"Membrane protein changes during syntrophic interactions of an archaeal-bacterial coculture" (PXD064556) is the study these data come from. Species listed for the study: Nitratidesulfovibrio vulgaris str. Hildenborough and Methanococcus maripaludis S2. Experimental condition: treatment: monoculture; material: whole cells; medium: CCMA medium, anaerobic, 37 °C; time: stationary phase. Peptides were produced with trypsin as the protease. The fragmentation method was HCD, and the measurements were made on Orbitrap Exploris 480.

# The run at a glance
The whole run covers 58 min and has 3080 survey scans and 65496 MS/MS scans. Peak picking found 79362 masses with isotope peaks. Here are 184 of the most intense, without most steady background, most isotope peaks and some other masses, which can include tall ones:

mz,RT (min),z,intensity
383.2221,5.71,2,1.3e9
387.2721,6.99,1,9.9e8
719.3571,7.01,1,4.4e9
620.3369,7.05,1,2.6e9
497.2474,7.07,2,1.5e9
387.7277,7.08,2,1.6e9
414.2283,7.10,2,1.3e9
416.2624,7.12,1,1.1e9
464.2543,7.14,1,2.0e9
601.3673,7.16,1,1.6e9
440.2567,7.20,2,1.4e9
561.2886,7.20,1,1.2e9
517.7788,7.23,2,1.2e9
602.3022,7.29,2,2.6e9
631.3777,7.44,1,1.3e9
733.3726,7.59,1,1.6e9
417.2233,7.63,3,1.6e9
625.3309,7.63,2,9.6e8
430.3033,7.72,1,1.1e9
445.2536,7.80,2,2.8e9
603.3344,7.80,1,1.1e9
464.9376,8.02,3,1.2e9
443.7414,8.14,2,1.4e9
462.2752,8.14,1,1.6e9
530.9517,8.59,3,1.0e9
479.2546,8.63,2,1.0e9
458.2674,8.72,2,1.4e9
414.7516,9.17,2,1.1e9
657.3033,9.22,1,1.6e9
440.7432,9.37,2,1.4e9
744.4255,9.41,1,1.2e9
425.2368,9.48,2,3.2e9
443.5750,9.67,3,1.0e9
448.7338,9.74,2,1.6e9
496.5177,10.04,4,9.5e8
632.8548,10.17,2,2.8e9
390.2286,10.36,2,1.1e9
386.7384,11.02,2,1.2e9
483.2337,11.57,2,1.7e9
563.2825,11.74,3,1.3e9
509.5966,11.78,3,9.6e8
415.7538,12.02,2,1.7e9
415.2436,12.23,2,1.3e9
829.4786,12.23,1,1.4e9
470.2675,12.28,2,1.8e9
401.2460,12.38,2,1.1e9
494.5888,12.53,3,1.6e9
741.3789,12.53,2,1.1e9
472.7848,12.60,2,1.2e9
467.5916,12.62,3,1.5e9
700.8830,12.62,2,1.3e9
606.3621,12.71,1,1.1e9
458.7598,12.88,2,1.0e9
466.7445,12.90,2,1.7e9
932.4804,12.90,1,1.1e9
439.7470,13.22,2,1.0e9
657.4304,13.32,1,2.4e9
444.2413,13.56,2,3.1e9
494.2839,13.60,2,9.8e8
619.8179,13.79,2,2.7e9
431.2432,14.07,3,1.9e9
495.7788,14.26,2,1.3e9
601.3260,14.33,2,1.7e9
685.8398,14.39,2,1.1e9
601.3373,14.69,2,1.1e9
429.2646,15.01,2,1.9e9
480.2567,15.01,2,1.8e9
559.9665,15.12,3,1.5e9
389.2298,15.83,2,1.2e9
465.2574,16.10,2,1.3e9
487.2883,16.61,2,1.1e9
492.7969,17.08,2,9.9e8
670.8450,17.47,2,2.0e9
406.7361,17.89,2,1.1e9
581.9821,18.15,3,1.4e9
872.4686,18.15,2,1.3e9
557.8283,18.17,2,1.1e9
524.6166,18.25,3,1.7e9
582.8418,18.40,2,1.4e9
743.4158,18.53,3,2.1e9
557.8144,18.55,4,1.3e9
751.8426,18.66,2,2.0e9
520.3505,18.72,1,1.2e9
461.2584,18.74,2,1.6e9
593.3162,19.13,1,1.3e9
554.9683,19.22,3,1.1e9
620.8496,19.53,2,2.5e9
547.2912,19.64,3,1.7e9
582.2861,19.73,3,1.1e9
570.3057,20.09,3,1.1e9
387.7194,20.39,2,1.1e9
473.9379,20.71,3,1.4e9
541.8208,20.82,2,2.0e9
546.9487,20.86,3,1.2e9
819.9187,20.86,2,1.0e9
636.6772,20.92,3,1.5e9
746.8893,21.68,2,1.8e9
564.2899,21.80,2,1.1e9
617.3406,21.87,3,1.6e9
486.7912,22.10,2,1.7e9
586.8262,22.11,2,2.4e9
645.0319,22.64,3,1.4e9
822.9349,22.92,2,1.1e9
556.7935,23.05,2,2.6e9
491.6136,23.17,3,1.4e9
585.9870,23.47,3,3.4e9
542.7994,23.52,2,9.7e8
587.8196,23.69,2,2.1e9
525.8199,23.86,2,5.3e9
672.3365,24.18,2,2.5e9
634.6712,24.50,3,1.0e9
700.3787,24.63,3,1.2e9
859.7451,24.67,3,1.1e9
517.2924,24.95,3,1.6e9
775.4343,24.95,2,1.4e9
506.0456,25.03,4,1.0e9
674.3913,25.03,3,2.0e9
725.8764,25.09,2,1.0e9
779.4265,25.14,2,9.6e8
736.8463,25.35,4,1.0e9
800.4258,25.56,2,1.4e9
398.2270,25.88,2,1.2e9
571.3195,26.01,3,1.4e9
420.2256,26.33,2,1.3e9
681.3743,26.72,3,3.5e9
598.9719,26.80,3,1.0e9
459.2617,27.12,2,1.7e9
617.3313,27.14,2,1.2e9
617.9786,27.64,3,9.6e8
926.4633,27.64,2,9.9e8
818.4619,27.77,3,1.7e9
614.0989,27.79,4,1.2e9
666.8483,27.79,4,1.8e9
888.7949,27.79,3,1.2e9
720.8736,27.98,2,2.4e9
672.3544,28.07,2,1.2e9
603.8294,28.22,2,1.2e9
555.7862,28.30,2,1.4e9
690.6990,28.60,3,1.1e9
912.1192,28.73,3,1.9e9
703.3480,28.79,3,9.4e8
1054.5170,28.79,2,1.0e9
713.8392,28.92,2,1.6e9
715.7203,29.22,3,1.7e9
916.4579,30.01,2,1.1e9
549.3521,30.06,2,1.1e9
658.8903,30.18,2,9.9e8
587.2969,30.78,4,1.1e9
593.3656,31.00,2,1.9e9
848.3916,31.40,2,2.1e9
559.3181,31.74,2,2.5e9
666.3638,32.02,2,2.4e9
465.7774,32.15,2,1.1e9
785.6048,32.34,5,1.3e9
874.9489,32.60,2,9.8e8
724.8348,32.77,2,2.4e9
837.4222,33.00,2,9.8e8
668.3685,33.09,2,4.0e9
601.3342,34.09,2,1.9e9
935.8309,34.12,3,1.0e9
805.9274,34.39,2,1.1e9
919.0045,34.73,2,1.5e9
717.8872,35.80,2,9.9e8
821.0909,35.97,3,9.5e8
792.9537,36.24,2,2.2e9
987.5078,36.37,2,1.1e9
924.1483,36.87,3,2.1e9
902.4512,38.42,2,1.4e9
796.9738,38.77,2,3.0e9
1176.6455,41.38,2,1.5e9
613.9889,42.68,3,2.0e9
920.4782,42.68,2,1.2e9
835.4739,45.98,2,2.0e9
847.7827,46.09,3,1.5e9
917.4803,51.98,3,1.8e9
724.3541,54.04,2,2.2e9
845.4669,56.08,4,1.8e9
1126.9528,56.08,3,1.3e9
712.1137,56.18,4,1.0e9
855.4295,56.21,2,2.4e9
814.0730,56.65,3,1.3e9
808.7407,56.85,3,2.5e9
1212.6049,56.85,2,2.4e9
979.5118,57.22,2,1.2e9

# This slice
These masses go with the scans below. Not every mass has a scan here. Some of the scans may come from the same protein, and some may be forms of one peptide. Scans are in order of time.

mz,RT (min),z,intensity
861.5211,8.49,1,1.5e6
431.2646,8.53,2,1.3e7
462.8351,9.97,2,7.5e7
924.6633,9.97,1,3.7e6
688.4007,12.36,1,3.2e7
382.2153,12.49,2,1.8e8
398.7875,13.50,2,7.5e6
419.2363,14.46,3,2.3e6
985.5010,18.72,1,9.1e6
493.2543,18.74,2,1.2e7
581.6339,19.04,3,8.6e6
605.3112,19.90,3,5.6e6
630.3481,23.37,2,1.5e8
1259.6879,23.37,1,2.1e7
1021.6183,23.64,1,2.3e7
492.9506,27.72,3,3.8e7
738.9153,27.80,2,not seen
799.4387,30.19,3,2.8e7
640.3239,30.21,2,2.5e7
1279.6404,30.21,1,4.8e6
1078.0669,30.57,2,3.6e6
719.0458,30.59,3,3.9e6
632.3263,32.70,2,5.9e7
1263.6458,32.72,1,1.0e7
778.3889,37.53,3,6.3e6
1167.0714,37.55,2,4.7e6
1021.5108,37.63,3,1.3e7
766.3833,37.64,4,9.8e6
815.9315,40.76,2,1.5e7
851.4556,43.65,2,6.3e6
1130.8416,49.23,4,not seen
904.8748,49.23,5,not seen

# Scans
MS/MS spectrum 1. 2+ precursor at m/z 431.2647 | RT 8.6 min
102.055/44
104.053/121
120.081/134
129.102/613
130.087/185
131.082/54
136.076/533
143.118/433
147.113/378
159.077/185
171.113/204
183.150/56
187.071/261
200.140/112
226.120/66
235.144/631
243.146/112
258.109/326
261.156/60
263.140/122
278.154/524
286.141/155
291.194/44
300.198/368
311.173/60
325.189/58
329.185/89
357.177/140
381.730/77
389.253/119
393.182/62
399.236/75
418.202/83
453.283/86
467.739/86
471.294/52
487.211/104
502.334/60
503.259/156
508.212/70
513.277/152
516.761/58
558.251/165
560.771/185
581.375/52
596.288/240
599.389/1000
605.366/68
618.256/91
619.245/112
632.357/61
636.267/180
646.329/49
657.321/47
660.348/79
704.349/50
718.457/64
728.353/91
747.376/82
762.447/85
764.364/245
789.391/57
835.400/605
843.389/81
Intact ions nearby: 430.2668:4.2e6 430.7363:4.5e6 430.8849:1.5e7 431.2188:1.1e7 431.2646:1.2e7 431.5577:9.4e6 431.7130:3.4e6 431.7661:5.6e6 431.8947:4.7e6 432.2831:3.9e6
Fragment assignments: y1 +K at 147.11, y3 +NK at 389.25, y4 +I at 502.33, y5 +P at 599.39, y5 2+ at 300.20, y6 +Y at 762.45, y6 2+ at 381.73, b2 +VY at 263.14, y1-H2O at 129.10, y1-NH3 at 130.09, a2 at 235.14, internal PIN at 325.19, internal PINK at 453.28, imm(Y) at 136.08
Candidate: VYPINKK
Confidence in the match: 95%

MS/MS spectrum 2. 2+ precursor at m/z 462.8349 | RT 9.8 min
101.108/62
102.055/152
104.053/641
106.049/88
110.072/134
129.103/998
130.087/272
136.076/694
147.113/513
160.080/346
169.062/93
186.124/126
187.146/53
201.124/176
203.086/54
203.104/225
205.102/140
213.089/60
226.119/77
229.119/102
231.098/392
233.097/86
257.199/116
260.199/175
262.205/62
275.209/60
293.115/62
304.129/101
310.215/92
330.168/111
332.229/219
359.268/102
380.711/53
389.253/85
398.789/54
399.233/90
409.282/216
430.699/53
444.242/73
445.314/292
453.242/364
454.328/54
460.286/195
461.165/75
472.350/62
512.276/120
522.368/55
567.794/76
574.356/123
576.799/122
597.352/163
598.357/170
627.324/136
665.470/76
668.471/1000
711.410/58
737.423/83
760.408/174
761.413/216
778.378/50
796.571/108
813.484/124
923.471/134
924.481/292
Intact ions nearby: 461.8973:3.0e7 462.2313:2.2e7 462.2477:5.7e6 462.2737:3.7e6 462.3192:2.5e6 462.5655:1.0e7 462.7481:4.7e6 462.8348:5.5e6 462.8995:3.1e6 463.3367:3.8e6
Fragment assignments: y1 +K at 147.11, y2 +L at 260.20, y3 +V at 359.27, y4 +I at 472.35, y6 +PV at 668.47, y7 +K at 796.57, y7 2+ at 398.79, b2 +KK at 257.20, b6 at 665.47, y1-H2O at 129.10, y1-NH3 at 130.09, a1 at 101.11, parent-NH3 2+ at 454.33, internal PVI at 310.22, internal PVIV at 409.28, internal PVIVL at 522.37
Candidate: KKPVIVLK
Confidence in the match: 99%
Probably mixed in: EGYELGKK/2 at m/z 462.25, with y2 at 275.21, y3 at 332.23, y4 at 445.31, y5 at 574.36, y6 at 737.42

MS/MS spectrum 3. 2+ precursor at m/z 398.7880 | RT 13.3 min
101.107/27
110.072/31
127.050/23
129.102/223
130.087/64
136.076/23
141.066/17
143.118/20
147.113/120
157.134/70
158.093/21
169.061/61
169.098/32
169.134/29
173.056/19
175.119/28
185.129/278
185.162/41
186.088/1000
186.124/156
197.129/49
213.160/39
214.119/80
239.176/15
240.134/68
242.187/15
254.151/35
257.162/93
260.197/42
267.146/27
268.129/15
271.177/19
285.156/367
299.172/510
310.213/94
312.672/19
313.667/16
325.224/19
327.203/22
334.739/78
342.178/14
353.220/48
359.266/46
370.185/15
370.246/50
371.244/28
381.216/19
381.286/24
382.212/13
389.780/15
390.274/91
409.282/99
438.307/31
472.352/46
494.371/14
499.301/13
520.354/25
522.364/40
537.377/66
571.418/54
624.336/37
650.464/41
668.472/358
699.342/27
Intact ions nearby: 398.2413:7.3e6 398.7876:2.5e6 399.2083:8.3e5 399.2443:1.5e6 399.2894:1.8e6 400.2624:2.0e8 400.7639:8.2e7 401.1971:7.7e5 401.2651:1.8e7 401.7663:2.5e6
Against scan 2, this peptide measures about 128.09 Da lighter. The peaks in common include that scan's y1, y2, y3, y4 and y6. Moved by the same mass, divided by the ion's charge: that scan's b6 to 537.38 (b5 here), y7 2+ to 334.74 (y6 2+ here).
Fragment assignments: y1 +K at 147.11, y2 +L at 260.20, y3 +V at 359.27, y4 +I at 472.35, y5 +V at 571.42, y6 +P at 668.47, y6 2+ at 334.74, b3 +KPV at 325.22, b4 +I at 438.31, b5 +V at 537.38, b6 +L at 650.46, y1-H2O at 129.10, y1-NH3 at 130.09, y2-H2O at 242.19, b5-NH3 at 520.35, a1 at 101.11, parent-H2O 2+ at 389.78, parent-NH3 2+ at 390.27, internal PVI at 310.21, internal PVIV at 409.28, internal PVIVL at 522.36
Candidate: KPVIVLK
Confidence in the match: 99%

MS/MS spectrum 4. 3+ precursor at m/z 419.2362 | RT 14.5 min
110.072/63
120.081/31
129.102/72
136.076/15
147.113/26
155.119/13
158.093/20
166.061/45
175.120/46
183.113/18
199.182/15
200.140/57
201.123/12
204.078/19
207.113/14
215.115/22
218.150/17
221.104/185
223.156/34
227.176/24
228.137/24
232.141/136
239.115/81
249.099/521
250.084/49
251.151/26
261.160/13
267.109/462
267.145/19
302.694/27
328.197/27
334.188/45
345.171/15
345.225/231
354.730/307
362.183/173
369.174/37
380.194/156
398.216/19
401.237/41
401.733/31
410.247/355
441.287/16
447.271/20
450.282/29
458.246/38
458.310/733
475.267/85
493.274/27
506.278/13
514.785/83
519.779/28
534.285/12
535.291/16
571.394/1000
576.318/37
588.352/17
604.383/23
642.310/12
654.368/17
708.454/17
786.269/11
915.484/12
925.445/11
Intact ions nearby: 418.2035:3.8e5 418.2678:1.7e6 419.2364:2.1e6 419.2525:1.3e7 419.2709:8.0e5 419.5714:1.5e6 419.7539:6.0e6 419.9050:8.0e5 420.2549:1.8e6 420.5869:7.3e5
Fragment assignments: y1 +K at 147.11, y3 +GG at 261.16, y4 +H at 398.22, y6 +KQ at 654.37, y8 +NF at 915.48, y8 2+ at 458.25, y9 2+ +L at 514.79, b2 +NL at 228.14, y1-H2O at 129.10, y9-NH3 2+ at 506.28, a2 at 200.14, imm(H) at 110.07, imm(F) at 120.08
Candidate: NLLNFKQHGGK
Confidence in the match: 90%

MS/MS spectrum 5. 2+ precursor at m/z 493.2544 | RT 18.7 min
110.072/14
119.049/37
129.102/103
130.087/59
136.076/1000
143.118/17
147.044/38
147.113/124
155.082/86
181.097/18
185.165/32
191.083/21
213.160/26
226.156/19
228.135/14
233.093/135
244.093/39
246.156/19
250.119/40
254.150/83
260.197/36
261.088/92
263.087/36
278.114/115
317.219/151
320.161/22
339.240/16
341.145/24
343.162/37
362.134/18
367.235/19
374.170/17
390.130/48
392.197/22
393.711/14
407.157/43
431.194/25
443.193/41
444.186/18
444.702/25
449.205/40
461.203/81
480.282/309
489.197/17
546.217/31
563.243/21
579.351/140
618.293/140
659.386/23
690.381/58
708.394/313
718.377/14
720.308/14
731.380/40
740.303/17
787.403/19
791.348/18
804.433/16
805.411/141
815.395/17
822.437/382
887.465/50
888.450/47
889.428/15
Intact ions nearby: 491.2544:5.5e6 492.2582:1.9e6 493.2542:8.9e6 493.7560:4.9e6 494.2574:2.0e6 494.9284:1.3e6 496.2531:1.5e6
Fragment assignments: y1 +K at 147.11, y2 +I at 260.20, y3 +G at 317.22, y4 +Y at 480.28, y5 +V at 579.35, y6 +E at 708.39, y7 +N at 822.44, b2 +YN at 278.11, b3 +E at 407.16, y1-H2O at 129.10, y1-NH3 at 130.09, y6-H2O at 690.38, y7-H2O at 804.43, y7-NH3 at 805.41, b2-NH3 at 261.09, b3-NH3 at 390.13, b4-NH3 at 489.20, a2 at 250.12, internal NE at 244.09, internal VYG at 320.16, internal NEV at 343.16, internal EVYG at 449.21, imm(Y) at 136.08
Candidate: YNEVYGIK
Confidence in the match: 99%

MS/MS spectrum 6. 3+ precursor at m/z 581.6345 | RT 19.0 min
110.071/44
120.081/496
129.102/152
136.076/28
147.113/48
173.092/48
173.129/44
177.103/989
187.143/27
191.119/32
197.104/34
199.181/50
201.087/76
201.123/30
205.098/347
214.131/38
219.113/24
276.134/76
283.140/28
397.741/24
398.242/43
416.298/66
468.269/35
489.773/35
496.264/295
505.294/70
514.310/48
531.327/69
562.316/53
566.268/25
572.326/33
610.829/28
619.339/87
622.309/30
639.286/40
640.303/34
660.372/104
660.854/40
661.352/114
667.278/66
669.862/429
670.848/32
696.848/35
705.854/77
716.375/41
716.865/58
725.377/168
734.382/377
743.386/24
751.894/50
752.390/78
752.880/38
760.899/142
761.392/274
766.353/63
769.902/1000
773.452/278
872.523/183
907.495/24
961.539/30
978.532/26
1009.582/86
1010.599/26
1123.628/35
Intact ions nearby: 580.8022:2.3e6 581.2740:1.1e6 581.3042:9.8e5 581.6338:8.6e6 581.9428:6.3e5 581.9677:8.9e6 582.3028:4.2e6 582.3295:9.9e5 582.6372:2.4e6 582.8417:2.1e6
Fragment assignments: y1 +K at 147.11, y3 +RL at 416.30, y4 +D at 531.33, y5 +E at 660.37, y6 +L at 773.45, y7 +V at 872.52, y8 +H at 1009.58, y8 2+ at 505.29, y9 +N at 1123.63, y9 2+ at 562.32, y10 2+ +N at 619.34, y11 2+ +T at 669.86, y12 2+ +E at 734.38, y13 2+ +A at 769.90, b2 +GF at 205.10, b3 +A at 276.13, y1-H2O at 129.10, y10-NH3 2+ at 610.83, y11-H2O 2+ at 660.85, y11-NH3 2+ at 661.35, y12-H2O 2+ at 725.38, y13-H2O 2+ at 760.90, y13-NH3 2+ at 761.39, a2 at 177.10, internal AE-CO at 173.09, internal FA-CO at 191.12, internal AE at 201.09, internal FA at 219.11, imm(H) at 110.07, imm(F) at 120.08
Candidate: GFAETNNHVLEDRLK
Confidence in the match: 99%

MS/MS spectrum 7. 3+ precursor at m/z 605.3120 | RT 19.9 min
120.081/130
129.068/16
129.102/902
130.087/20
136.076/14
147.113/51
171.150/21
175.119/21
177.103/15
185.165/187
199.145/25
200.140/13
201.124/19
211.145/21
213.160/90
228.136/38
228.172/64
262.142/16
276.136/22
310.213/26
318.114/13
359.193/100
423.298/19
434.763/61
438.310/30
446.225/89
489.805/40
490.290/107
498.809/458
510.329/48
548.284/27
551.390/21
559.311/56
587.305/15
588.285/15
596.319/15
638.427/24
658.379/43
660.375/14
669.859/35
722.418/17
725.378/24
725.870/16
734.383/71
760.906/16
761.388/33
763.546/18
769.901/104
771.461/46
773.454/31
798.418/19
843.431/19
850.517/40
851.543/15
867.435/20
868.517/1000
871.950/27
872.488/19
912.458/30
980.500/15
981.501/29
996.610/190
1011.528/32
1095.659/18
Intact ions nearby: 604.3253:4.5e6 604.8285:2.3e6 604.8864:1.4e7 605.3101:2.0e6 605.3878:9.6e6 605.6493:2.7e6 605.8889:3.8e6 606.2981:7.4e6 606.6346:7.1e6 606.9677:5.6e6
Against scan 6, this peptide measures about 71.03 Da heavier. Recurring here: scan 6's y1, y5, y6, y11 2+, y12 2+ and y13 2+. Moved by the same mass: scan 6's b2 to 276.14 (b3 here).
Fragment assignments: y1 +K at 147.11, y5 at 660.38, y6 +L at 773.45, y11 2+ at 669.86, y12 2+ +E at 734.38, y13 2+ +A at 769.90, y14 2+ +F at 843.43, y15 2+ +G at 871.95, b2 +AG at 129.07, b3 +F at 276.14, y1-H2O at 129.10, y1-NH3 at 130.09, y3-NH3 2+ at 200.14, y12-H2O 2+ at 725.38, y12-NH3 2+ at 725.87, y13-H2O 2+ at 760.91, y13-NH3 2+ at 761.39, imm(F) at 120.08
Candidate: AGFAETNNHVLEDRLK
Confidence in the match: 90%

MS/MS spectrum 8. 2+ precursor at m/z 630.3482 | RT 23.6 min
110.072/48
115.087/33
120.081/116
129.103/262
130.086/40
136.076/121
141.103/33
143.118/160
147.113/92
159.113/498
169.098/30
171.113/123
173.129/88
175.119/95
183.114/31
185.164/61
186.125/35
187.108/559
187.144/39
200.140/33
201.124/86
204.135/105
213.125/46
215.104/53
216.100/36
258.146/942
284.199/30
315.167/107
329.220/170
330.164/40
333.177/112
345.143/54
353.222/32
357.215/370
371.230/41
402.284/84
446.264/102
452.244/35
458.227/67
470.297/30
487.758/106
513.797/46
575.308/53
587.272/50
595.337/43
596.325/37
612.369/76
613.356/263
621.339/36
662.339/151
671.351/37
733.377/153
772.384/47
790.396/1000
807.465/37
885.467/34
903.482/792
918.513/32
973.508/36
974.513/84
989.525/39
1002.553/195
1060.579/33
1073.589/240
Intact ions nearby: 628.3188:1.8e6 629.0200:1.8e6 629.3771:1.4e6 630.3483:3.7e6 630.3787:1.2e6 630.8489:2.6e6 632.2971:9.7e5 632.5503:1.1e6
Fragment assignments: y1 +K at 147.11, y2 +G at 204.14, y3 +E at 333.18, y4 +I at 446.26, y5 +E at 575.31, y6 +S at 662.34, y7 +A at 733.38, y8 +G at 790.40, y9 +I at 903.48, y9 2+ at 452.24, y10 +V at 1002.55, y11 +A at 1073.59, b2 +SV at 187.11, b3 +A at 258.15, b4 +V at 357.22, b5 +I at 470.30, y1-H2O at 129.10, y1-NH3 at 130.09, y2-H2O at 186.13, y3-H2O at 315.17, y8-H2O at 772.38, y9-H2O at 885.47, b2-H2O at 169.10, a2 at 159.11, a4 at 329.22, parent-H2O 2+ at 621.34, internal VA-CO at 143.12, internal VA at 171.11, internal GAS at 216.10, internal AVI at 284.20, internal GASE at 345.14
Candidate: SVAVIGASEIEGK
Confidence in the match: 99%

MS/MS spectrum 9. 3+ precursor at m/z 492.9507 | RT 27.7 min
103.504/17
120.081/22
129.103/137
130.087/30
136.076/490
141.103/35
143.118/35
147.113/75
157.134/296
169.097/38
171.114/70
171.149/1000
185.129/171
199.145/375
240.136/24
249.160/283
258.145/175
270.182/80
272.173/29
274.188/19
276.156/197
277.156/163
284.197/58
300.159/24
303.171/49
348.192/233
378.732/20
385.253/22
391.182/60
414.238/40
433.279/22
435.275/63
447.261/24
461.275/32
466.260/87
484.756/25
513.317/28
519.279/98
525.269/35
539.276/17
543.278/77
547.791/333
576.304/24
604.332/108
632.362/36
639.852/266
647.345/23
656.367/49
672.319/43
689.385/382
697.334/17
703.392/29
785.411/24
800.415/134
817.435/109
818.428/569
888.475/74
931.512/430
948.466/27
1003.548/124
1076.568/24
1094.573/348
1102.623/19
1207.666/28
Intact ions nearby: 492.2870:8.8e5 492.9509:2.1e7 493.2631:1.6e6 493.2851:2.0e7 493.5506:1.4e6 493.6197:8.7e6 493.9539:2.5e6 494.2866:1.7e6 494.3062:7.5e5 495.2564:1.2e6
Fragment assignments: y1 +K at 147.11, y2 +E at 276.16, y3 +D at 391.18, y4 +K at 519.28, y5 +L at 632.36, y6 +G at 689.39, y7 +E at 818.43, y8 +I at 931.51, y8 2+ at 466.26, y9 +Y at 1094.57, y9 2+ at 547.79, y10 +L at 1207.67, y10 2+ at 604.33, y11 2+ +A at 639.85, b2 +VV at 199.15, b3 +A at 270.18, y1-H2O at 129.10, y1-NH3 at 130.09, y2-H2O at 258.15, y7-H2O at 800.42, y9-H2O at 1076.57, y9-NH3 2+ at 539.28, a2 at 171.15, internal VA-CO at 143.12, internal AL-CO at 157.13, internal VA at 171.11, internal AL at 185.13, internal LY-CO at 249.16, internal LY at 277.16, internal VAL at 284.20, internal ALY at 348.19, internal GLKD at 414.24, internal VALY at 447.26, internal ALYI at 461.28, imm(Y) at 136.08
Candidate: VVALYIEGLKDEK
Confidence in the match: 99%

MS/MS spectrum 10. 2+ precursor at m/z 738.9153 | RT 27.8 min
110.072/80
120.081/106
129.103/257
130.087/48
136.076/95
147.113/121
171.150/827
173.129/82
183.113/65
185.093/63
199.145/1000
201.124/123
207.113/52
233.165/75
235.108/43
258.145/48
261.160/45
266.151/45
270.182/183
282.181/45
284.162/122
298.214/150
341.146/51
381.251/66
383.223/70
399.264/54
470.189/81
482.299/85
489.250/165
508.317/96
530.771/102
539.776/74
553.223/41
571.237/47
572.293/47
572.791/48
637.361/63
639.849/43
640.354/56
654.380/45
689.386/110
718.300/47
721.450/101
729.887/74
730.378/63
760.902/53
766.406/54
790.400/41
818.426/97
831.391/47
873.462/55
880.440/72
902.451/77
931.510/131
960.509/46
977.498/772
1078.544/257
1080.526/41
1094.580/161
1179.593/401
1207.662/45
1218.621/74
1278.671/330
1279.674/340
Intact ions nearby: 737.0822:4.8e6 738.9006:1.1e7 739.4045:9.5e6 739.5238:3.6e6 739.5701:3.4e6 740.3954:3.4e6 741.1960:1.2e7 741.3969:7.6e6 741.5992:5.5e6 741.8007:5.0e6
Same neutral mass as scan 9, in a different charge state and at about the same time. Shared peaks include scan 9's b3, y1, y6, y7, y8, y9, y10 and y11 2+.
Fragment assignments: y1 +K at 147.11, y6 at 689.39, y7 +E at 818.43, y8 +I at 931.51, y9 +Y at 1094.58, y10 +L at 1207.66, y11 2+ +A at 639.85, b2 +VV at 199.15, b3 +A at 270.18, y1-H2O at 129.10, y1-NH3 at 130.09, y2-H2O at 258.15, a2 at 171.15, imm(Y) at 136.08, y11 2+ 13C at 640.35
Candidate: VVALYIEGLKDEK
Confidence in the match: 90%
Probably mixed in: VVVTTPNEETFLK/2 at m/z 738.90, with b3 at 298.21, b4 at 399.26, y4 at 508.32, y5 at 637.36, y7 at 880.44, y8 at 977.50, y9 at 1078.54, y10 at 1179.59

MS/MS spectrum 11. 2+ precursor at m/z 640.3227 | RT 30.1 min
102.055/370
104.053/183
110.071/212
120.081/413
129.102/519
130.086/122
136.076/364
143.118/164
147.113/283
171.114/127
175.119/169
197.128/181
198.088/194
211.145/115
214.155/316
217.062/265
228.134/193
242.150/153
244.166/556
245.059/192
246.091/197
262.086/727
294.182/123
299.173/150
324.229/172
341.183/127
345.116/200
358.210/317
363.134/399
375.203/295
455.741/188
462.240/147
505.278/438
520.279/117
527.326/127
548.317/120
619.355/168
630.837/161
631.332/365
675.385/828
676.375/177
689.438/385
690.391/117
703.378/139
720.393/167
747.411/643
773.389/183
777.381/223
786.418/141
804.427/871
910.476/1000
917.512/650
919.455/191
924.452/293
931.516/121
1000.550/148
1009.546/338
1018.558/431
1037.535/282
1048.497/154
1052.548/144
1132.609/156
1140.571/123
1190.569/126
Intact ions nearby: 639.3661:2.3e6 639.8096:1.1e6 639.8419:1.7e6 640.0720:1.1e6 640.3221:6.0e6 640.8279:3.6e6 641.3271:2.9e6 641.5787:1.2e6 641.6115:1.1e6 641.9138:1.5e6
Fragment assignments: y1 +K at 147.11, y2 +P at 244.17, y3 +N at 358.21, y4 +F at 505.28, y6 +GI at 675.39, y7 +E at 804.43, y8 +L at 917.51, y9 +T at 1018.56, y10 +N at 1132.61, b2 +M[Oxidation]N at 262.09, b3 +T at 363.13, y1-H2O at 129.10, y1-NH3 at 130.09, y3-NH3 at 341.18, y7-H2O at 786.42, y9-H2O at 1000.55, b2-CH4SO at 198.09, b2-NH3 at 245.06, internal IFN at 375.20, imm(E) at 102.06, imm(M) at 104.05, imm(F) at 120.08
Candidate: M[Oxidation]NTLEGIFNPK
Confidence in the match: 99%

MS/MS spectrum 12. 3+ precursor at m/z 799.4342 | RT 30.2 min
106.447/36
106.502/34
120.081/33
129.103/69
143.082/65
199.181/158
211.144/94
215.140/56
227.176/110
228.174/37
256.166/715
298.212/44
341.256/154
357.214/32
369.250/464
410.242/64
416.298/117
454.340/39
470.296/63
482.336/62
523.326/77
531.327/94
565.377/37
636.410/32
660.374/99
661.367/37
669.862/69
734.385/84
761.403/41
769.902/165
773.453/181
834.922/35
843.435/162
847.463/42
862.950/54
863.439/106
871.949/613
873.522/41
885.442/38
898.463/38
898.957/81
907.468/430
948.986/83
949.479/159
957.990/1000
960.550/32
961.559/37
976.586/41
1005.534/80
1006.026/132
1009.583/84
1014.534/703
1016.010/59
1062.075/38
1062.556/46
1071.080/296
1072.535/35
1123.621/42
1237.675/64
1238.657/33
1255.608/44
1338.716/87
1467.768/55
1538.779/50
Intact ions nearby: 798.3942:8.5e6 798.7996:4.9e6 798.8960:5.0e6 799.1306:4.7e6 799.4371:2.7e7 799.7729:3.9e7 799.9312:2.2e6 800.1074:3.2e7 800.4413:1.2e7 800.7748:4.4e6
Relative to scan 7, the neutral mass is about 582.37 Da heavier. Recurring here: scan 7's y5, y6, y11 2+, y12 2+, y13 2+, y14 2+ and y15 2+.
Fragment assignments: y3 +RLK at 416.30, y4 +D at 531.33, y5 +E at 660.37, y6 +L at 773.45, y8 +HV at 1009.58, y9 +N at 1123.62, y10 +N at 1237.68, y11 +T at 1338.72, y11 2+ at 669.86, y12 +E at 1467.77, y12 2+ at 734.39, y13 2+ +A at 769.90, y14 2+ +F at 843.44, y15 2+ +G at 871.95, y16 2+ +A at 907.47, y17 2+ +T at 957.99, y18 2+ +I at 1014.53, y19 2+ +I at 1071.08, b2 +AA at 143.08, b3 +I at 256.17, b4 +I at 369.25, b5 +I at 482.34, y1-H2O at 129.10, y14-NH3 2+ at 834.92, y15-H2O 2+ at 862.95, y15-NH3 2+ at 863.44, y16-H2O 2+ at 898.46, y16-NH3 2+ at 898.96, y17-H2O 2+ at 948.99, y17-NH3 2+ at 949.48, y18-H2O 2+ at 1005.53, y18-NH3 2+ at 1006.03, y19-H2O 2+ at 1062.08, y19-NH3 2+ at 1062.56, b6-H2O at 565.38, b7-H2O at 636.41, a3 at 228.17, a4 at 341.26, a5 at 454.34, internal II-CO at 199.18, internal IT at 215.14, internal II at 227.18, internal AII at 298.21, imm(F) at 120.08
Candidate: AAIIITAGFAETNNHVLEDRLK
Confidence in the match: 90%

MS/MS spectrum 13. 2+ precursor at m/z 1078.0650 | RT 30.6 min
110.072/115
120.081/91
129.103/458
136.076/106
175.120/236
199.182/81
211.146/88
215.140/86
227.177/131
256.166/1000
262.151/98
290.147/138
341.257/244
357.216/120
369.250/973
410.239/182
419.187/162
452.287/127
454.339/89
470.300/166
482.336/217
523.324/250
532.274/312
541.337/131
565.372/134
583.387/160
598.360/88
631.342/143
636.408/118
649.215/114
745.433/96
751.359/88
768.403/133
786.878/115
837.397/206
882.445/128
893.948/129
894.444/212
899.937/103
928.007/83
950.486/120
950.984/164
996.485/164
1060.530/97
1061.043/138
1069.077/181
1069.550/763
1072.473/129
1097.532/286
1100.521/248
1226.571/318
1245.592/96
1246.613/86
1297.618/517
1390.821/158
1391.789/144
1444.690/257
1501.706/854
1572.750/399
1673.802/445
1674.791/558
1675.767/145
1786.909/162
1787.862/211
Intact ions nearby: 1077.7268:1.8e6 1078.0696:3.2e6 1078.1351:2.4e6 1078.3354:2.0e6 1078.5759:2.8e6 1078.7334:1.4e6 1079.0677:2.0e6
Against scan 12, this peptide measures about 241.17 Da lighter. Shared peaks include that scan's b3, b4 and b5. Moved by the same mass, divided by the ion's charge: scan 12's y8 to 768.40 (y6 here), y9 to 882.45 (y7 here), y11 to 1097.53 (y9 here), y15 2+ to 751.36 (y13 2+ here), y16 2+ to 786.88 (y14 2+ here).
Fragment assignments: y1 +R at 175.12, y2 +D at 290.15, y3 +E at 419.19, y4 +L at 532.27, y5 +V at 631.34, y6 +H at 768.40, y7 +N at 882.45, y8 +N at 996.49, y9 +T at 1097.53, y10 +E at 1226.57, y11 +A at 1297.62, y12 +F at 1444.69, y13 +G at 1501.71, y13 2+ at 751.36, y14 +A at 1572.75, y14 2+ at 786.88, y15 +T at 1673.80, y15 2+ at 837.40, y16 2+ +I at 893.95, y17 2+ +I at 950.49, b3 +AAI at 256.17, b4 +I at 369.25, b5 +I at 482.34, b6 +T at 583.39, b6-H2O at 565.37, b7-H2O at 636.41, a4 at 341.26, a5 at 454.34, parent-NH3 2+ at 1069.55, internal II-CO at 199.18, internal IT at 215.14, internal II at 227.18, imm(H) at 110.07, imm(F) at 120.08, y16 2+ 13C at 894.44, y17 2+ 13C at 950.98
Candidate: AAIIITAGFAETNNHVLEDR
Confidence in the match: 99%

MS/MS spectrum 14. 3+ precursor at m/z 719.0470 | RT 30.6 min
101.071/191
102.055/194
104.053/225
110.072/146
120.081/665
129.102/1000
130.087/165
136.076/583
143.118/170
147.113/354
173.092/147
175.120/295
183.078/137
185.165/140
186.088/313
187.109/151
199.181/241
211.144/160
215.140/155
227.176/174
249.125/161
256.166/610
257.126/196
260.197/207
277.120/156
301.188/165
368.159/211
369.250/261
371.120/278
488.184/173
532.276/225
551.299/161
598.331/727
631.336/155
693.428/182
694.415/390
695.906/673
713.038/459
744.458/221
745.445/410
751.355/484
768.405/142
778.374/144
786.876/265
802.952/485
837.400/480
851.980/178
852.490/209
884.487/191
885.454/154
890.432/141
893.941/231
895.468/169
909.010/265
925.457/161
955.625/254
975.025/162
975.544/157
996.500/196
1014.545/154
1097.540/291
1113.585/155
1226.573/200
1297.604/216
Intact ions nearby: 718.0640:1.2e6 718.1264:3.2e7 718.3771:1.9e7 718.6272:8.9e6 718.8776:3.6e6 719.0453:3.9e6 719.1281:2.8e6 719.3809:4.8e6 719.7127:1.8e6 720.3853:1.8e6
The same neutral mass as scan 13, in a different charge state and at about the same time. Recurring here: scan 13's y8, y9, y10, y11, y13 2+, y14 2+, y15 2+ and y16 2+.
Fragment assignments: y1 +R at 175.12, y4 +LED at 532.28, y5 +V at 631.34, y6 +H at 768.41, y8 +NN at 996.50, y9 +T at 1097.54, y10 +E at 1226.57, y11 +A at 1297.60, y13 2+ +GF at 751.36, y14 2+ +A at 786.88, y15 2+ +T at 837.40, y16 2+ +I at 893.94, b3 +AAI at 256.17, b4 +I at 369.25, y14-NH3 2+ at 778.37, b8-H2O at 693.43, parent-H2O 3+ at 713.04, imm(E) at 102.06, imm(H) at 110.07, imm(F) at 120.08
Candidate: AAIIITAGFAETNNHVLEDR
Confidence in the match: 99%

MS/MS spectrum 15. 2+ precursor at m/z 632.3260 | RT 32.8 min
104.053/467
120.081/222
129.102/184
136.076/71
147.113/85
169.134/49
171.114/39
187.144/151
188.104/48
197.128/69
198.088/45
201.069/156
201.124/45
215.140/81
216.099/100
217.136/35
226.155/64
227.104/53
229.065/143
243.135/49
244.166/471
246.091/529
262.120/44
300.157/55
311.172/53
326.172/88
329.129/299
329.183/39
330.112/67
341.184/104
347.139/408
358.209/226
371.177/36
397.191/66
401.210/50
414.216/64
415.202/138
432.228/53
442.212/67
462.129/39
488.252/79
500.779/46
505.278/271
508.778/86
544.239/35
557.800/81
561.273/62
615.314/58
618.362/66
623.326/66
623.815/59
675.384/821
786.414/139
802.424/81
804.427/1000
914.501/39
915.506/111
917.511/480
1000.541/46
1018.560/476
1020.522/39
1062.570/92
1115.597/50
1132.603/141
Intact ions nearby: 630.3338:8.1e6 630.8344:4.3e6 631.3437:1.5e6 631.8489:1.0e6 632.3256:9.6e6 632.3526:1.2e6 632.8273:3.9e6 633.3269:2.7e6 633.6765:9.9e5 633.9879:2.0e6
Relative to scan 11, the neutral mass is about 15.99 Da lighter. The peaks in common include that scan's y2, y3, y4, y6, y7, y8, y9 and y10. Moved by the same mass: scan 11's b2 to 246.09, b3 to 347.14.
Fragment assignments: y1 +K at 147.11, y2 +P at 244.17, y3 +N at 358.21, y4 +F at 505.28, y5 +I at 618.36, y6 +G at 675.38, y7 +E at 804.43, y8 +L at 917.51, y9 +T at 1018.56, y10 +N at 1132.60, b2 +MN at 246.09, b3 +T at 347.14, y1-H2O at 129.10, y2-H2O at 226.16, y3-NH3 at 341.18, y4-NH3 at 488.25, y7-H2O at 786.41, y9-H2O at 1000.54, y9-H2O 2+ at 500.78, y10-H2O 2+ at 557.80, b2-NH3 at 229.07, b3-H2O at 329.13, b3-NH3 at 330.11, b4-H2O at 442.21, parent-H2O 2+ at 623.33, parent-NH3 2+ at 623.82, internal GI at 171.11, internal TL-CO at 187.14, internal NT-CO at 188.10, internal TL-H2O at 197.13, internal NT-H2O at 198.09, internal TL at 215.14, internal NT at 216.10, internal LE at 243.14, internal FN at 262.12, internal LEG at 300.16, internal NTL-H2O at 311.17, internal NTL at 329.18, internal GIFN at 432.23, imm(M) at 104.05, imm(F) at 120.08
Candidate: MNTLEGIFNPK
Confidence in the match: 99%

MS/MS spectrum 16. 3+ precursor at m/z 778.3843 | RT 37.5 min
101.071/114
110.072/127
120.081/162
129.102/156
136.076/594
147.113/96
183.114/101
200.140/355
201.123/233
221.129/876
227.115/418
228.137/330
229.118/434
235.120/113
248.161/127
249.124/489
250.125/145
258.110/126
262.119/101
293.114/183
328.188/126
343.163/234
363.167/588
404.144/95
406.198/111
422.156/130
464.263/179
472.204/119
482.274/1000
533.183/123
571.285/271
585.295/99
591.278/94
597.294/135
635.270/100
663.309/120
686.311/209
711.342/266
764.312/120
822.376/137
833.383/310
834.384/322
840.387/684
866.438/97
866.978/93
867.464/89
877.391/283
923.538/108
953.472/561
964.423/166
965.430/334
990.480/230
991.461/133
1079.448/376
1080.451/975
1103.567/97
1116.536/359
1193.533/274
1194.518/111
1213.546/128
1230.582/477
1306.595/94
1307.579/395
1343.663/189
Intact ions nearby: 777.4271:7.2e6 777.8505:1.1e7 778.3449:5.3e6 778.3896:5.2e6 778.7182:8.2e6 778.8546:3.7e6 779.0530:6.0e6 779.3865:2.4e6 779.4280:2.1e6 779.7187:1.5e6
Fragment assignments: y1 +K at 147.11, y2 +T at 248.16, y4 +PH at 482.27, y5 +D at 597.29, y6 +N at 711.34, y7 +E at 840.39, y8 +L at 953.47, y9 +Y at 1116.54, y10 +N at 1230.58, y11 +L at 1343.66, b2 +ID at 229.12, b3 +V at 328.19, b5 +QE at 585.30, b7 +YE at 877.39, b8 +L at 990.48, b9 +L at 1103.57, y1-H2O at 129.10, y4-H2O at 464.26, y7-H2O at 822.38, y10-NH3 at 1213.55, a2 at 201.12, internal DVQ at 343.16, internal EYE-H2O at 404.14, internal YEL at 406.20, internal EYE at 422.16, internal DVQE at 472.20, imm(Q) at 101.07, imm(H) at 110.07, imm(Y) at 136.08
Candidate: IDVQEYELLNYLENDPHTK
Confidence in the match: 99%

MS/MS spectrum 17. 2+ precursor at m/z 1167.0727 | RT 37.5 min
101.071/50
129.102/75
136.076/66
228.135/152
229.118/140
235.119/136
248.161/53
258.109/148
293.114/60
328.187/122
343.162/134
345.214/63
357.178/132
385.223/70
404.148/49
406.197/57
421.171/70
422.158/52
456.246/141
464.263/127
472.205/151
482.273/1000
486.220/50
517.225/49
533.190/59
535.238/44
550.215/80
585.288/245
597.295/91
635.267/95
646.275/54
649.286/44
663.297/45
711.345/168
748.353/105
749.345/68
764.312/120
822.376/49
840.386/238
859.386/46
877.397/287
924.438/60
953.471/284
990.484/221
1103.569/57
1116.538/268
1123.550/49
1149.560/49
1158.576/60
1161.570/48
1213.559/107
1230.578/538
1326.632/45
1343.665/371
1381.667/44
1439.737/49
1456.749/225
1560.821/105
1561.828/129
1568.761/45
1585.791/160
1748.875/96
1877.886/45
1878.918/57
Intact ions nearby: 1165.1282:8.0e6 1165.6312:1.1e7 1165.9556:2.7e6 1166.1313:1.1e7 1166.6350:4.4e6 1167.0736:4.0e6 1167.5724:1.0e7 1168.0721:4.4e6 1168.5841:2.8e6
Same neutral mass as scan 16, at another charge and at about the same time. The peaks in common include that scan's y4, y5, y6, y7, y8, y9, y10 and y11.
Fragment assignments: y2 +TK at 248.16, y3 +H at 385.22, y4 +P at 482.27, y5 +D at 597.30, y6 +N at 711.35, y7 +E at 840.39, y8 +L at 953.47, y9 +Y at 1116.54, y10 +N at 1230.58, y11 +L at 1343.67, y12 +L at 1456.75, y13 +E at 1585.79, y14 +Y at 1748.88, y15 +E at 1877.89, b2 +ID at 229.12, b3 +V at 328.19, b4 +Q at 456.25, b5 +E at 585.29, b6 +Y at 748.35, b7 +E at 877.40, b8 +L at 990.48, b9 +L at 1103.57, y1-H2O at 129.10, y4-H2O at 464.26, y7-H2O at 822.38, y10-NH3 at 1213.56, y11-NH3 at 1326.63, y12-NH3 at 1439.74, y13-NH3 at 1568.76, b7-H2O at 859.39, internal VQ at 228.14, internal PH at 235.12, internal QE at 258.11, internal EY at 293.11, internal DVQ at 343.16, internal VQE at 357.18, internal EYE-H2O at 404.15, internal YEL at 406.20, internal QEY at 421.17, internal EYE at 422.16, internal DVQE at 472.21, internal EYEL at 535.24, internal QEYE at 550.22, imm(Q) at 101.07, imm(Y) at 136.08
Candidate: IDVQEYELLNYLENDPHTK
Confidence in the match: 99%

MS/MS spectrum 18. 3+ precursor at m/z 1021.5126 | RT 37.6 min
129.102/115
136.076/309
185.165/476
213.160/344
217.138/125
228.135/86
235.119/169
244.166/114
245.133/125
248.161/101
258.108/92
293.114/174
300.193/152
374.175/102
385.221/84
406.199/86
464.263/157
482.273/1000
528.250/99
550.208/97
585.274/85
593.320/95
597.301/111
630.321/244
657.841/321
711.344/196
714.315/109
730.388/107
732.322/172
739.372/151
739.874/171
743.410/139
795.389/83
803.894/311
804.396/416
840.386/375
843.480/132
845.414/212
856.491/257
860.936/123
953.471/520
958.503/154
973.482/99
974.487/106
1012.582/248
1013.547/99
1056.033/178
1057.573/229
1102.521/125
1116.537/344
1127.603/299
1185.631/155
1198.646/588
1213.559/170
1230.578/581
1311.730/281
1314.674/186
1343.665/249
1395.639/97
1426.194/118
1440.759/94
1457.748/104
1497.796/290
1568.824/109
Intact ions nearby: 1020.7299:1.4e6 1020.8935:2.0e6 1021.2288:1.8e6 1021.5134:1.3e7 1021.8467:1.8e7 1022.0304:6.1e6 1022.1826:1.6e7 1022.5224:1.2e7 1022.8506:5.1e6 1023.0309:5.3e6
Compared with scan 16, this peptide measures about 729.38 Da heavier. Shared peaks include scan 16's y4, y5, y6, y7, y8, y9, y10 and y11. Shifted by that mass: scan 16's b2 to 958.50 (b9 here), b3 to 1057.57 (b10 here), b5 to 1314.67 (b12 here).
Fragment assignments: y2 +TK at 248.16, y3 +H at 385.22, y4 +P at 482.27, y5 +D at 597.30, y6 +N at 711.34, y7 +E at 840.39, y8 +L at 953.47, y9 +Y at 1116.54, y10 +N at 1230.58, y11 +L at 1343.67, b2 +IV at 213.16, b3 +S at 300.19, b7 at 730.39, b8 +I at 843.48, b9 +D at 958.50, b10 +V at 1057.57, b11 +Q at 1185.63, b11 2+ at 593.32, b12 +E at 1314.67, b12 2+ at 657.84, b13 2+ +Y at 739.37, b14 2+ +E at 803.89, y1-H2O at 129.10, y4-H2O at 464.26, y10-NH3 at 1213.56, b6-NH3 at 585.27, b14-NH3 2+ at 795.39, a2 at 185.17, internal VQ at 228.14, internal PH at 235.12, internal QE at 258.11, internal EY at 293.11, internal YEL at 406.20, imm(Y) at 136.08, b13 2+ 13C at 739.87, b14 2+ 13C at 804.40
Candidate: IVSMGNKIDVQEYELLNYLENDPHTK
Confidence in the match: 99%
Probably mixed in: MLETAGEIADGVLINASNPK/2 at m/z 1022.03, with y2 at 244.17, b2 at 245.13, b3 at 374.18, y6 at 630.32, b7 at 732.32, y7 at 743.41, b8 at 845.41, y8 at 856.49, y10 at 1012.58, y11 at 1127.60, y12 at 1198.65, y13 at 1311.73, y15 at 1497.80, y16 at 1568.82

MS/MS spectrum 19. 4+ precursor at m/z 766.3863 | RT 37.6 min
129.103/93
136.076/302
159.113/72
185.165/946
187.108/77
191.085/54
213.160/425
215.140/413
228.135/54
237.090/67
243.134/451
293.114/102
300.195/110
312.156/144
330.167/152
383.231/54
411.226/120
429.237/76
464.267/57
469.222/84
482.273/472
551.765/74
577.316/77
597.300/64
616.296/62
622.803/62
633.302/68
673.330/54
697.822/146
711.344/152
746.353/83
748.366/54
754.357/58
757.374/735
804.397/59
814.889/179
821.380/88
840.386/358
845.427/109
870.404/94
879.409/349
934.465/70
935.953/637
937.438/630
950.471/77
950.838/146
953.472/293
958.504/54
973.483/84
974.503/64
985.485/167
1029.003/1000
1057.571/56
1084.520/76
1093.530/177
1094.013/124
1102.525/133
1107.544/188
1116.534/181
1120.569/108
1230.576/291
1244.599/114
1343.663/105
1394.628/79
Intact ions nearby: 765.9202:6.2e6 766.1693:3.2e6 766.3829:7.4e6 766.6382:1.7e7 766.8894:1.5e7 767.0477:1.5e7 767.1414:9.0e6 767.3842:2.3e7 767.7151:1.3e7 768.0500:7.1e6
The same neutral mass as scan 18, at another charge and at about the same time. Shared peaks include scan 18's y4, y5, y6, y7, y8, y9, y10 and y11.
Fragment assignments: y4 at 482.27, y5 +D at 597.30, y6 +N at 711.34, y7 +E at 840.39, y8 +L at 953.47, y9 +Y at 1116.53, y10 +N at 1230.58, y11 +L at 1343.66, b2 +IV at 213.16, b3 +S at 300.20, b9 at 958.50, b10 +V at 1057.57, y1-H2O at 129.10, y4-H2O at 464.27, a2 at 185.17, imm(Y) at 136.08
Candidate: IVSMGNKIDVQEYELLNYLENDPHTK
Confidence in the match: 90%
Probably mixed in: IESVLEDPATHGIPSWMFNR/3 at m/z 767.05, with b2 at 243.13, b3 at 330.17, b4 at 429.24, y7 at 937.44, y9 at 1107.54, y10 at 1244.60

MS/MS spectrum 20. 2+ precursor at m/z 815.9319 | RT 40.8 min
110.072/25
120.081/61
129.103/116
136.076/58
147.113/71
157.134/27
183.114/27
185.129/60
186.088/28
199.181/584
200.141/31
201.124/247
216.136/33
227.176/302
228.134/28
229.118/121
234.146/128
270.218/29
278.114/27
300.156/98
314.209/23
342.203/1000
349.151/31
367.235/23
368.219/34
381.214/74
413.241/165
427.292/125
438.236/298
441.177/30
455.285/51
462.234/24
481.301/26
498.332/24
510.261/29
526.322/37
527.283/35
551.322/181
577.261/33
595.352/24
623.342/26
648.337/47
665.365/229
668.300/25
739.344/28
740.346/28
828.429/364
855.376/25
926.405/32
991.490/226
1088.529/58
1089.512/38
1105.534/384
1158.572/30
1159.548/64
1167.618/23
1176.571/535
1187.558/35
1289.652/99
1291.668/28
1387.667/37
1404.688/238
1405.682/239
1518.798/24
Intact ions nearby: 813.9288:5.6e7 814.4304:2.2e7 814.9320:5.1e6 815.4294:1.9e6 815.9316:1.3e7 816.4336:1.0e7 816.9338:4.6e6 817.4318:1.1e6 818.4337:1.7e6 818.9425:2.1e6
Fragment assignments: y1 +K at 147.11, y2 +S at 234.15, y3 +F at 381.21, y4 +G at 438.24, y5 +L at 551.32, y6 +N at 665.37, y7 +Y at 828.43, y8 +Y at 991.49, y9 +N at 1105.53, y10 +A at 1176.57, y11 +I at 1289.65, y12 +D at 1404.69, b2 +LL at 227.18, b3 +D at 342.20, b4 +I at 455.29, b5 +A at 526.32, y1-H2O at 129.10, y2-H2O at 216.14, y6-NH3 at 648.34, y10-NH3 at 1159.55, y12-NH3 at 1387.67, b6-NH3 at 623.34, a2 at 199.18, a3 at 314.21, a4 at 427.29, a5 at 498.33, internal IA-CO at 157.13, internal IA at 185.13, internal AN at 186.09, internal NL-CO at 200.14, internal LD-CO at 201.12, internal NL at 228.13, internal LD at 229.12, internal NY at 278.11, internal DIA at 300.16, internal ANY at 349.15, internal LDIA at 413.24, internal NYY at 441.18, internal IANY at 462.23, imm(F) at 120.08, imm(Y) at 136.08, y12 13C at 1405.68
Candidate: LLDIANYYNLGFSK
Confidence in the match: 99%

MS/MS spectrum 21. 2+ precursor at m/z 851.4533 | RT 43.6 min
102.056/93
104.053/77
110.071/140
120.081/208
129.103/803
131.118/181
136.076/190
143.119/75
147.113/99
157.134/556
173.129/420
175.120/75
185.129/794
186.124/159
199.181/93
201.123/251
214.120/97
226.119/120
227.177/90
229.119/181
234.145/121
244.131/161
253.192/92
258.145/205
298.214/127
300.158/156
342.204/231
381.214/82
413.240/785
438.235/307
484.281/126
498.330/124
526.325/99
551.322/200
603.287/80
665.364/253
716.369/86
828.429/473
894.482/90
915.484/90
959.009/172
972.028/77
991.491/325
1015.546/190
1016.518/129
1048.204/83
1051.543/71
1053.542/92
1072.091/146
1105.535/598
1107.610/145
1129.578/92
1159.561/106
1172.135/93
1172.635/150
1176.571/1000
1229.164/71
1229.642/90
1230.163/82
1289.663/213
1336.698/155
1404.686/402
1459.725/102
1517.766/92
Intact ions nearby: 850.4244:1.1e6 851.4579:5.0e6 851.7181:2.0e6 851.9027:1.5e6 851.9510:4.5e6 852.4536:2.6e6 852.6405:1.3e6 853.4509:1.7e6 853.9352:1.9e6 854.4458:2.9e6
Compared with scan 20, this peptide measures about 71.04 Da heavier. Shared peaks include that scan's y5, y6, y7, y8, y9, y10, y11 and y12. Moved by the same mass: that scan's b2 to 298.21 (b3 here), b3 to 413.24 (b4 here), b4 to 526.33 (b5 here).
Fragment assignments: y1 +K at 147.11, y2 +S at 234.15, y3 +F at 381.21, y4 +G at 438.24, y5 +L at 551.32, y6 +N at 665.36, y7 +Y at 828.43, y8 +Y at 991.49, y9 +N at 1105.54, y10 +A at 1176.57, y11 +I at 1289.66, y12 +D at 1404.69, y13 +L at 1517.77, b2 +AL at 185.13, b3 +L at 298.21, b4 +D at 413.24, b5 +I at 526.33, y1-H2O at 129.10, a2 at 157.13, a5 at 498.33, internal LL-CO at 199.18, internal LD-CO at 201.12, internal LL at 227.18, internal LD at 229.12, internal DIA at 300.16, internal LLD at 342.20, imm(F) at 120.08, imm(Y) at 136.08
Candidate: ALLDIANYYNLGFSK
Confidence in the match: 99%

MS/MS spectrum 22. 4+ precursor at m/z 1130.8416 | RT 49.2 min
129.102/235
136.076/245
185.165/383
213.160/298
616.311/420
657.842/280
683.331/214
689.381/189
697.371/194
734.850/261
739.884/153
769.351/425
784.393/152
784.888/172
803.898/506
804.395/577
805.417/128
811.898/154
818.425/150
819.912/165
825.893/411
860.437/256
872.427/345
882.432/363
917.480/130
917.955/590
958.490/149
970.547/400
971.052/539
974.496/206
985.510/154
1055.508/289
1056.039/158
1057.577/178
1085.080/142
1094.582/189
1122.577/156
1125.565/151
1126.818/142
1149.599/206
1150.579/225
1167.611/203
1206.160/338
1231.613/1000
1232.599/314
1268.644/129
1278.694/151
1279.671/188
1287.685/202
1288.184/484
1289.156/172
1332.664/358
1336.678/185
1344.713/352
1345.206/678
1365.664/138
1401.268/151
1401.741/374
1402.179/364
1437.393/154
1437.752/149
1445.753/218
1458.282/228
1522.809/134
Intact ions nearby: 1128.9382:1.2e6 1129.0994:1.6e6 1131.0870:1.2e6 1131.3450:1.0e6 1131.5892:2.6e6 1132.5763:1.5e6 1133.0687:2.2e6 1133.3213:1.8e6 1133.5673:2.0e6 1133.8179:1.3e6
Against scan 19, this peptide measures about 1457.82 Da heavier. The peaks in common include that scan's b2, b9 and b10.
Fragment assignments: y6 at 689.38, y7 +E at 818.43, y9 +YI at 1094.58, y11 +AL at 1278.69, y17 2+ at 970.55, y19 2+ +ND at 1085.08, y20 2+ +E at 1149.60, y21 2+ +L at 1206.16, y22 2+ +Y at 1287.69, y23 2+ +N at 1344.71, y36 4+ at 1056.04, b2 +IV at 213.16, b9 at 958.49, b10 +V at 1057.58, b12 2+ +QE at 657.84, b14 2+ +YE at 803.90, b15 2+ +L at 860.44, y1-H2O at 129.10, b11-H2O at 1167.61, a2 at 185.17, imm(Y) at 136.08, b14 2+ 13C at 804.40, y17 2+ 13C at 971.05, y22 2+ 13C at 1288.18, y23 2+ 13C at 1345.21
Candidate: IVSMGNKIDVQEYELLNYLENDPHTKVVALYIEGLKDEK
Confidence in the match: 90%

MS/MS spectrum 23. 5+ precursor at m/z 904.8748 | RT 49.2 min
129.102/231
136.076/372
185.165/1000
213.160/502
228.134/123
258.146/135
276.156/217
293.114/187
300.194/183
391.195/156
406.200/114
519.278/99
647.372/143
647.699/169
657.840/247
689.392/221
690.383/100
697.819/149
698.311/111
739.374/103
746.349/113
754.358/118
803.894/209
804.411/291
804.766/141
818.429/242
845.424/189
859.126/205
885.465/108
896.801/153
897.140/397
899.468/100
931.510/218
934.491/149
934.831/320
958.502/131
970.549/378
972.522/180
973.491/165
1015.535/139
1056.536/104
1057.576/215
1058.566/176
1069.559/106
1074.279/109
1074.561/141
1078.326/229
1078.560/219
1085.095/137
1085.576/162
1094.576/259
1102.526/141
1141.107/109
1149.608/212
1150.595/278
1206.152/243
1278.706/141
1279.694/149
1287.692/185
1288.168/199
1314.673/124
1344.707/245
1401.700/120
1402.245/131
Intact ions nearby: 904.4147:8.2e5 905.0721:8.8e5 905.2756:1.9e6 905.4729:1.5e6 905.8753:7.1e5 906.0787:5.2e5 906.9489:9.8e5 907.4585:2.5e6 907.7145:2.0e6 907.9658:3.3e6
Same neutral mass as scan 22, at another charge and at about the same time. Shared peaks include scan 22's y9, y11, y17 2+, y19 2+, y20 2+, y21 2+, y22 2+ and y23 2+.
Fragment assignments: y2 +EK at 276.16, y4 +KD at 519.28, y6 +GL at 689.39, y7 +E at 818.43, y8 +I at 931.51, y9 +Y at 1094.58, y11 +AL at 1278.71, y17 2+ at 970.55, y17 3+ at 647.37, y19 2+ +ND at 1085.10, y20 2+ +E at 1149.61, y21 2+ +L at 1206.15, y22 2+ +Y at 1287.69, y23 2+ +N at 1344.71, y23 3+ at 896.80, y24 3+ +L at 934.49, y27 3+ +YEL at 1069.56, b2 +IV at 213.16, b3 +S at 300.19, b9 at 958.50, b10 +V at 1057.58, b12 +QE at 1314.67, b12 2+ at 657.84, b13 2+ +Y at 739.37, b14 2+ +E at 803.89, y1-H2O at 129.10, y2-H2O at 258.15, y20-NH3 2+ at 1141.11, a2 at 185.17, internal VQ at 228.13, internal EY at 293.11, internal YEL at 406.20, imm(Y) at 136.08, y23 3+ 13C at 897.14, y24 3+ 13C at 934.83
Candidate: IVSMGNKIDVQEYELLNYLENDPHTKVVALYIEGLKDEK
Confidence in the match: 99%

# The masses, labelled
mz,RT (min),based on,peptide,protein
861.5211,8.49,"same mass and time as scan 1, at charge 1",VYPINKK,acd
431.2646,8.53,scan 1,VYPINKK,acd
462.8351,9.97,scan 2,KKPVIVLK,acd
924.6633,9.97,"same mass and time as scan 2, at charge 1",KKPVIVLK,acd
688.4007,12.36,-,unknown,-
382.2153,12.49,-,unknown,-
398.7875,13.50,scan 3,KPVIVLK,acd
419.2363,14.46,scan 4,NLLNFKQHGGK,acd
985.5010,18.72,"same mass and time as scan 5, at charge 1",YNEVYGIK,acd
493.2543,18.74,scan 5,YNEVYGIK,acd
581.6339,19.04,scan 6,GFAETNNHVLEDRLK,acd
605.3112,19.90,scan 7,AGFAETNNHVLEDRLK,acd
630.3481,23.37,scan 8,SVAVIGASEIEGK,acd
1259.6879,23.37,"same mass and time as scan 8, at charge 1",SVAVIGASEIEGK,acd
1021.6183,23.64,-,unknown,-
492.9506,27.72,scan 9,VVALYIEGLKDEK,acd
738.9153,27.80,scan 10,VVALYIEGLKDEK,acd
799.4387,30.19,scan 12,AAIIITAGFAETNNHVLEDRLK,acd
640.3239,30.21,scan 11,M[Oxidation]NTLEGIFNPK,acd
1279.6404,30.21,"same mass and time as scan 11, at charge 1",M[Oxidation]NTLEGIFNPK,acd
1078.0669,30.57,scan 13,AAIIITAGFAETNNHVLEDR,acd
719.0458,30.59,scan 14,AAIIITAGFAETNNHVLEDR,acd
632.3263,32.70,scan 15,MNTLEGIFNPK,acd
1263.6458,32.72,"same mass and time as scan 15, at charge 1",MNTLEGIFNPK,acd
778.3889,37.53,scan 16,IDVQEYELLNYLENDPHTK,acd
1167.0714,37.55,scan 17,IDVQEYELLNYLENDPHTK,acd
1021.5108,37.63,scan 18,IVSMGNKIDVQEYELLNYLENDPHTK,acd
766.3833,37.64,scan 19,IVSMGNKIDVQEYELLNYLENDPHTK,acd
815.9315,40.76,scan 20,LLDIANYYNLGFSK,acd
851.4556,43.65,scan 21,ALLDIANYYNLGFSK,acd
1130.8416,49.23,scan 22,IVSMGNKIDVQEYELLNYLENDPHTKVVALYIEGLKDEK,acd
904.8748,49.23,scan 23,IVSMGNKIDVQEYELLNYLENDPHTKVVALYIEGLKDEK,acd

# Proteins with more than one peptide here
- Scans 1, 2, 3, 4, 5, 6, 7, 8, 9, 10, 11, 12, 13, 14, 15, 16, 17, 18, 19, 20, 21, 22 and 23: 17 peptides of acetate--CoA ligase (ADP-forming) (acd, Q6M0L7). These scans cover residues 1-24, 32-57, 95-116, 167-220 and 231-238 of its 702 residues.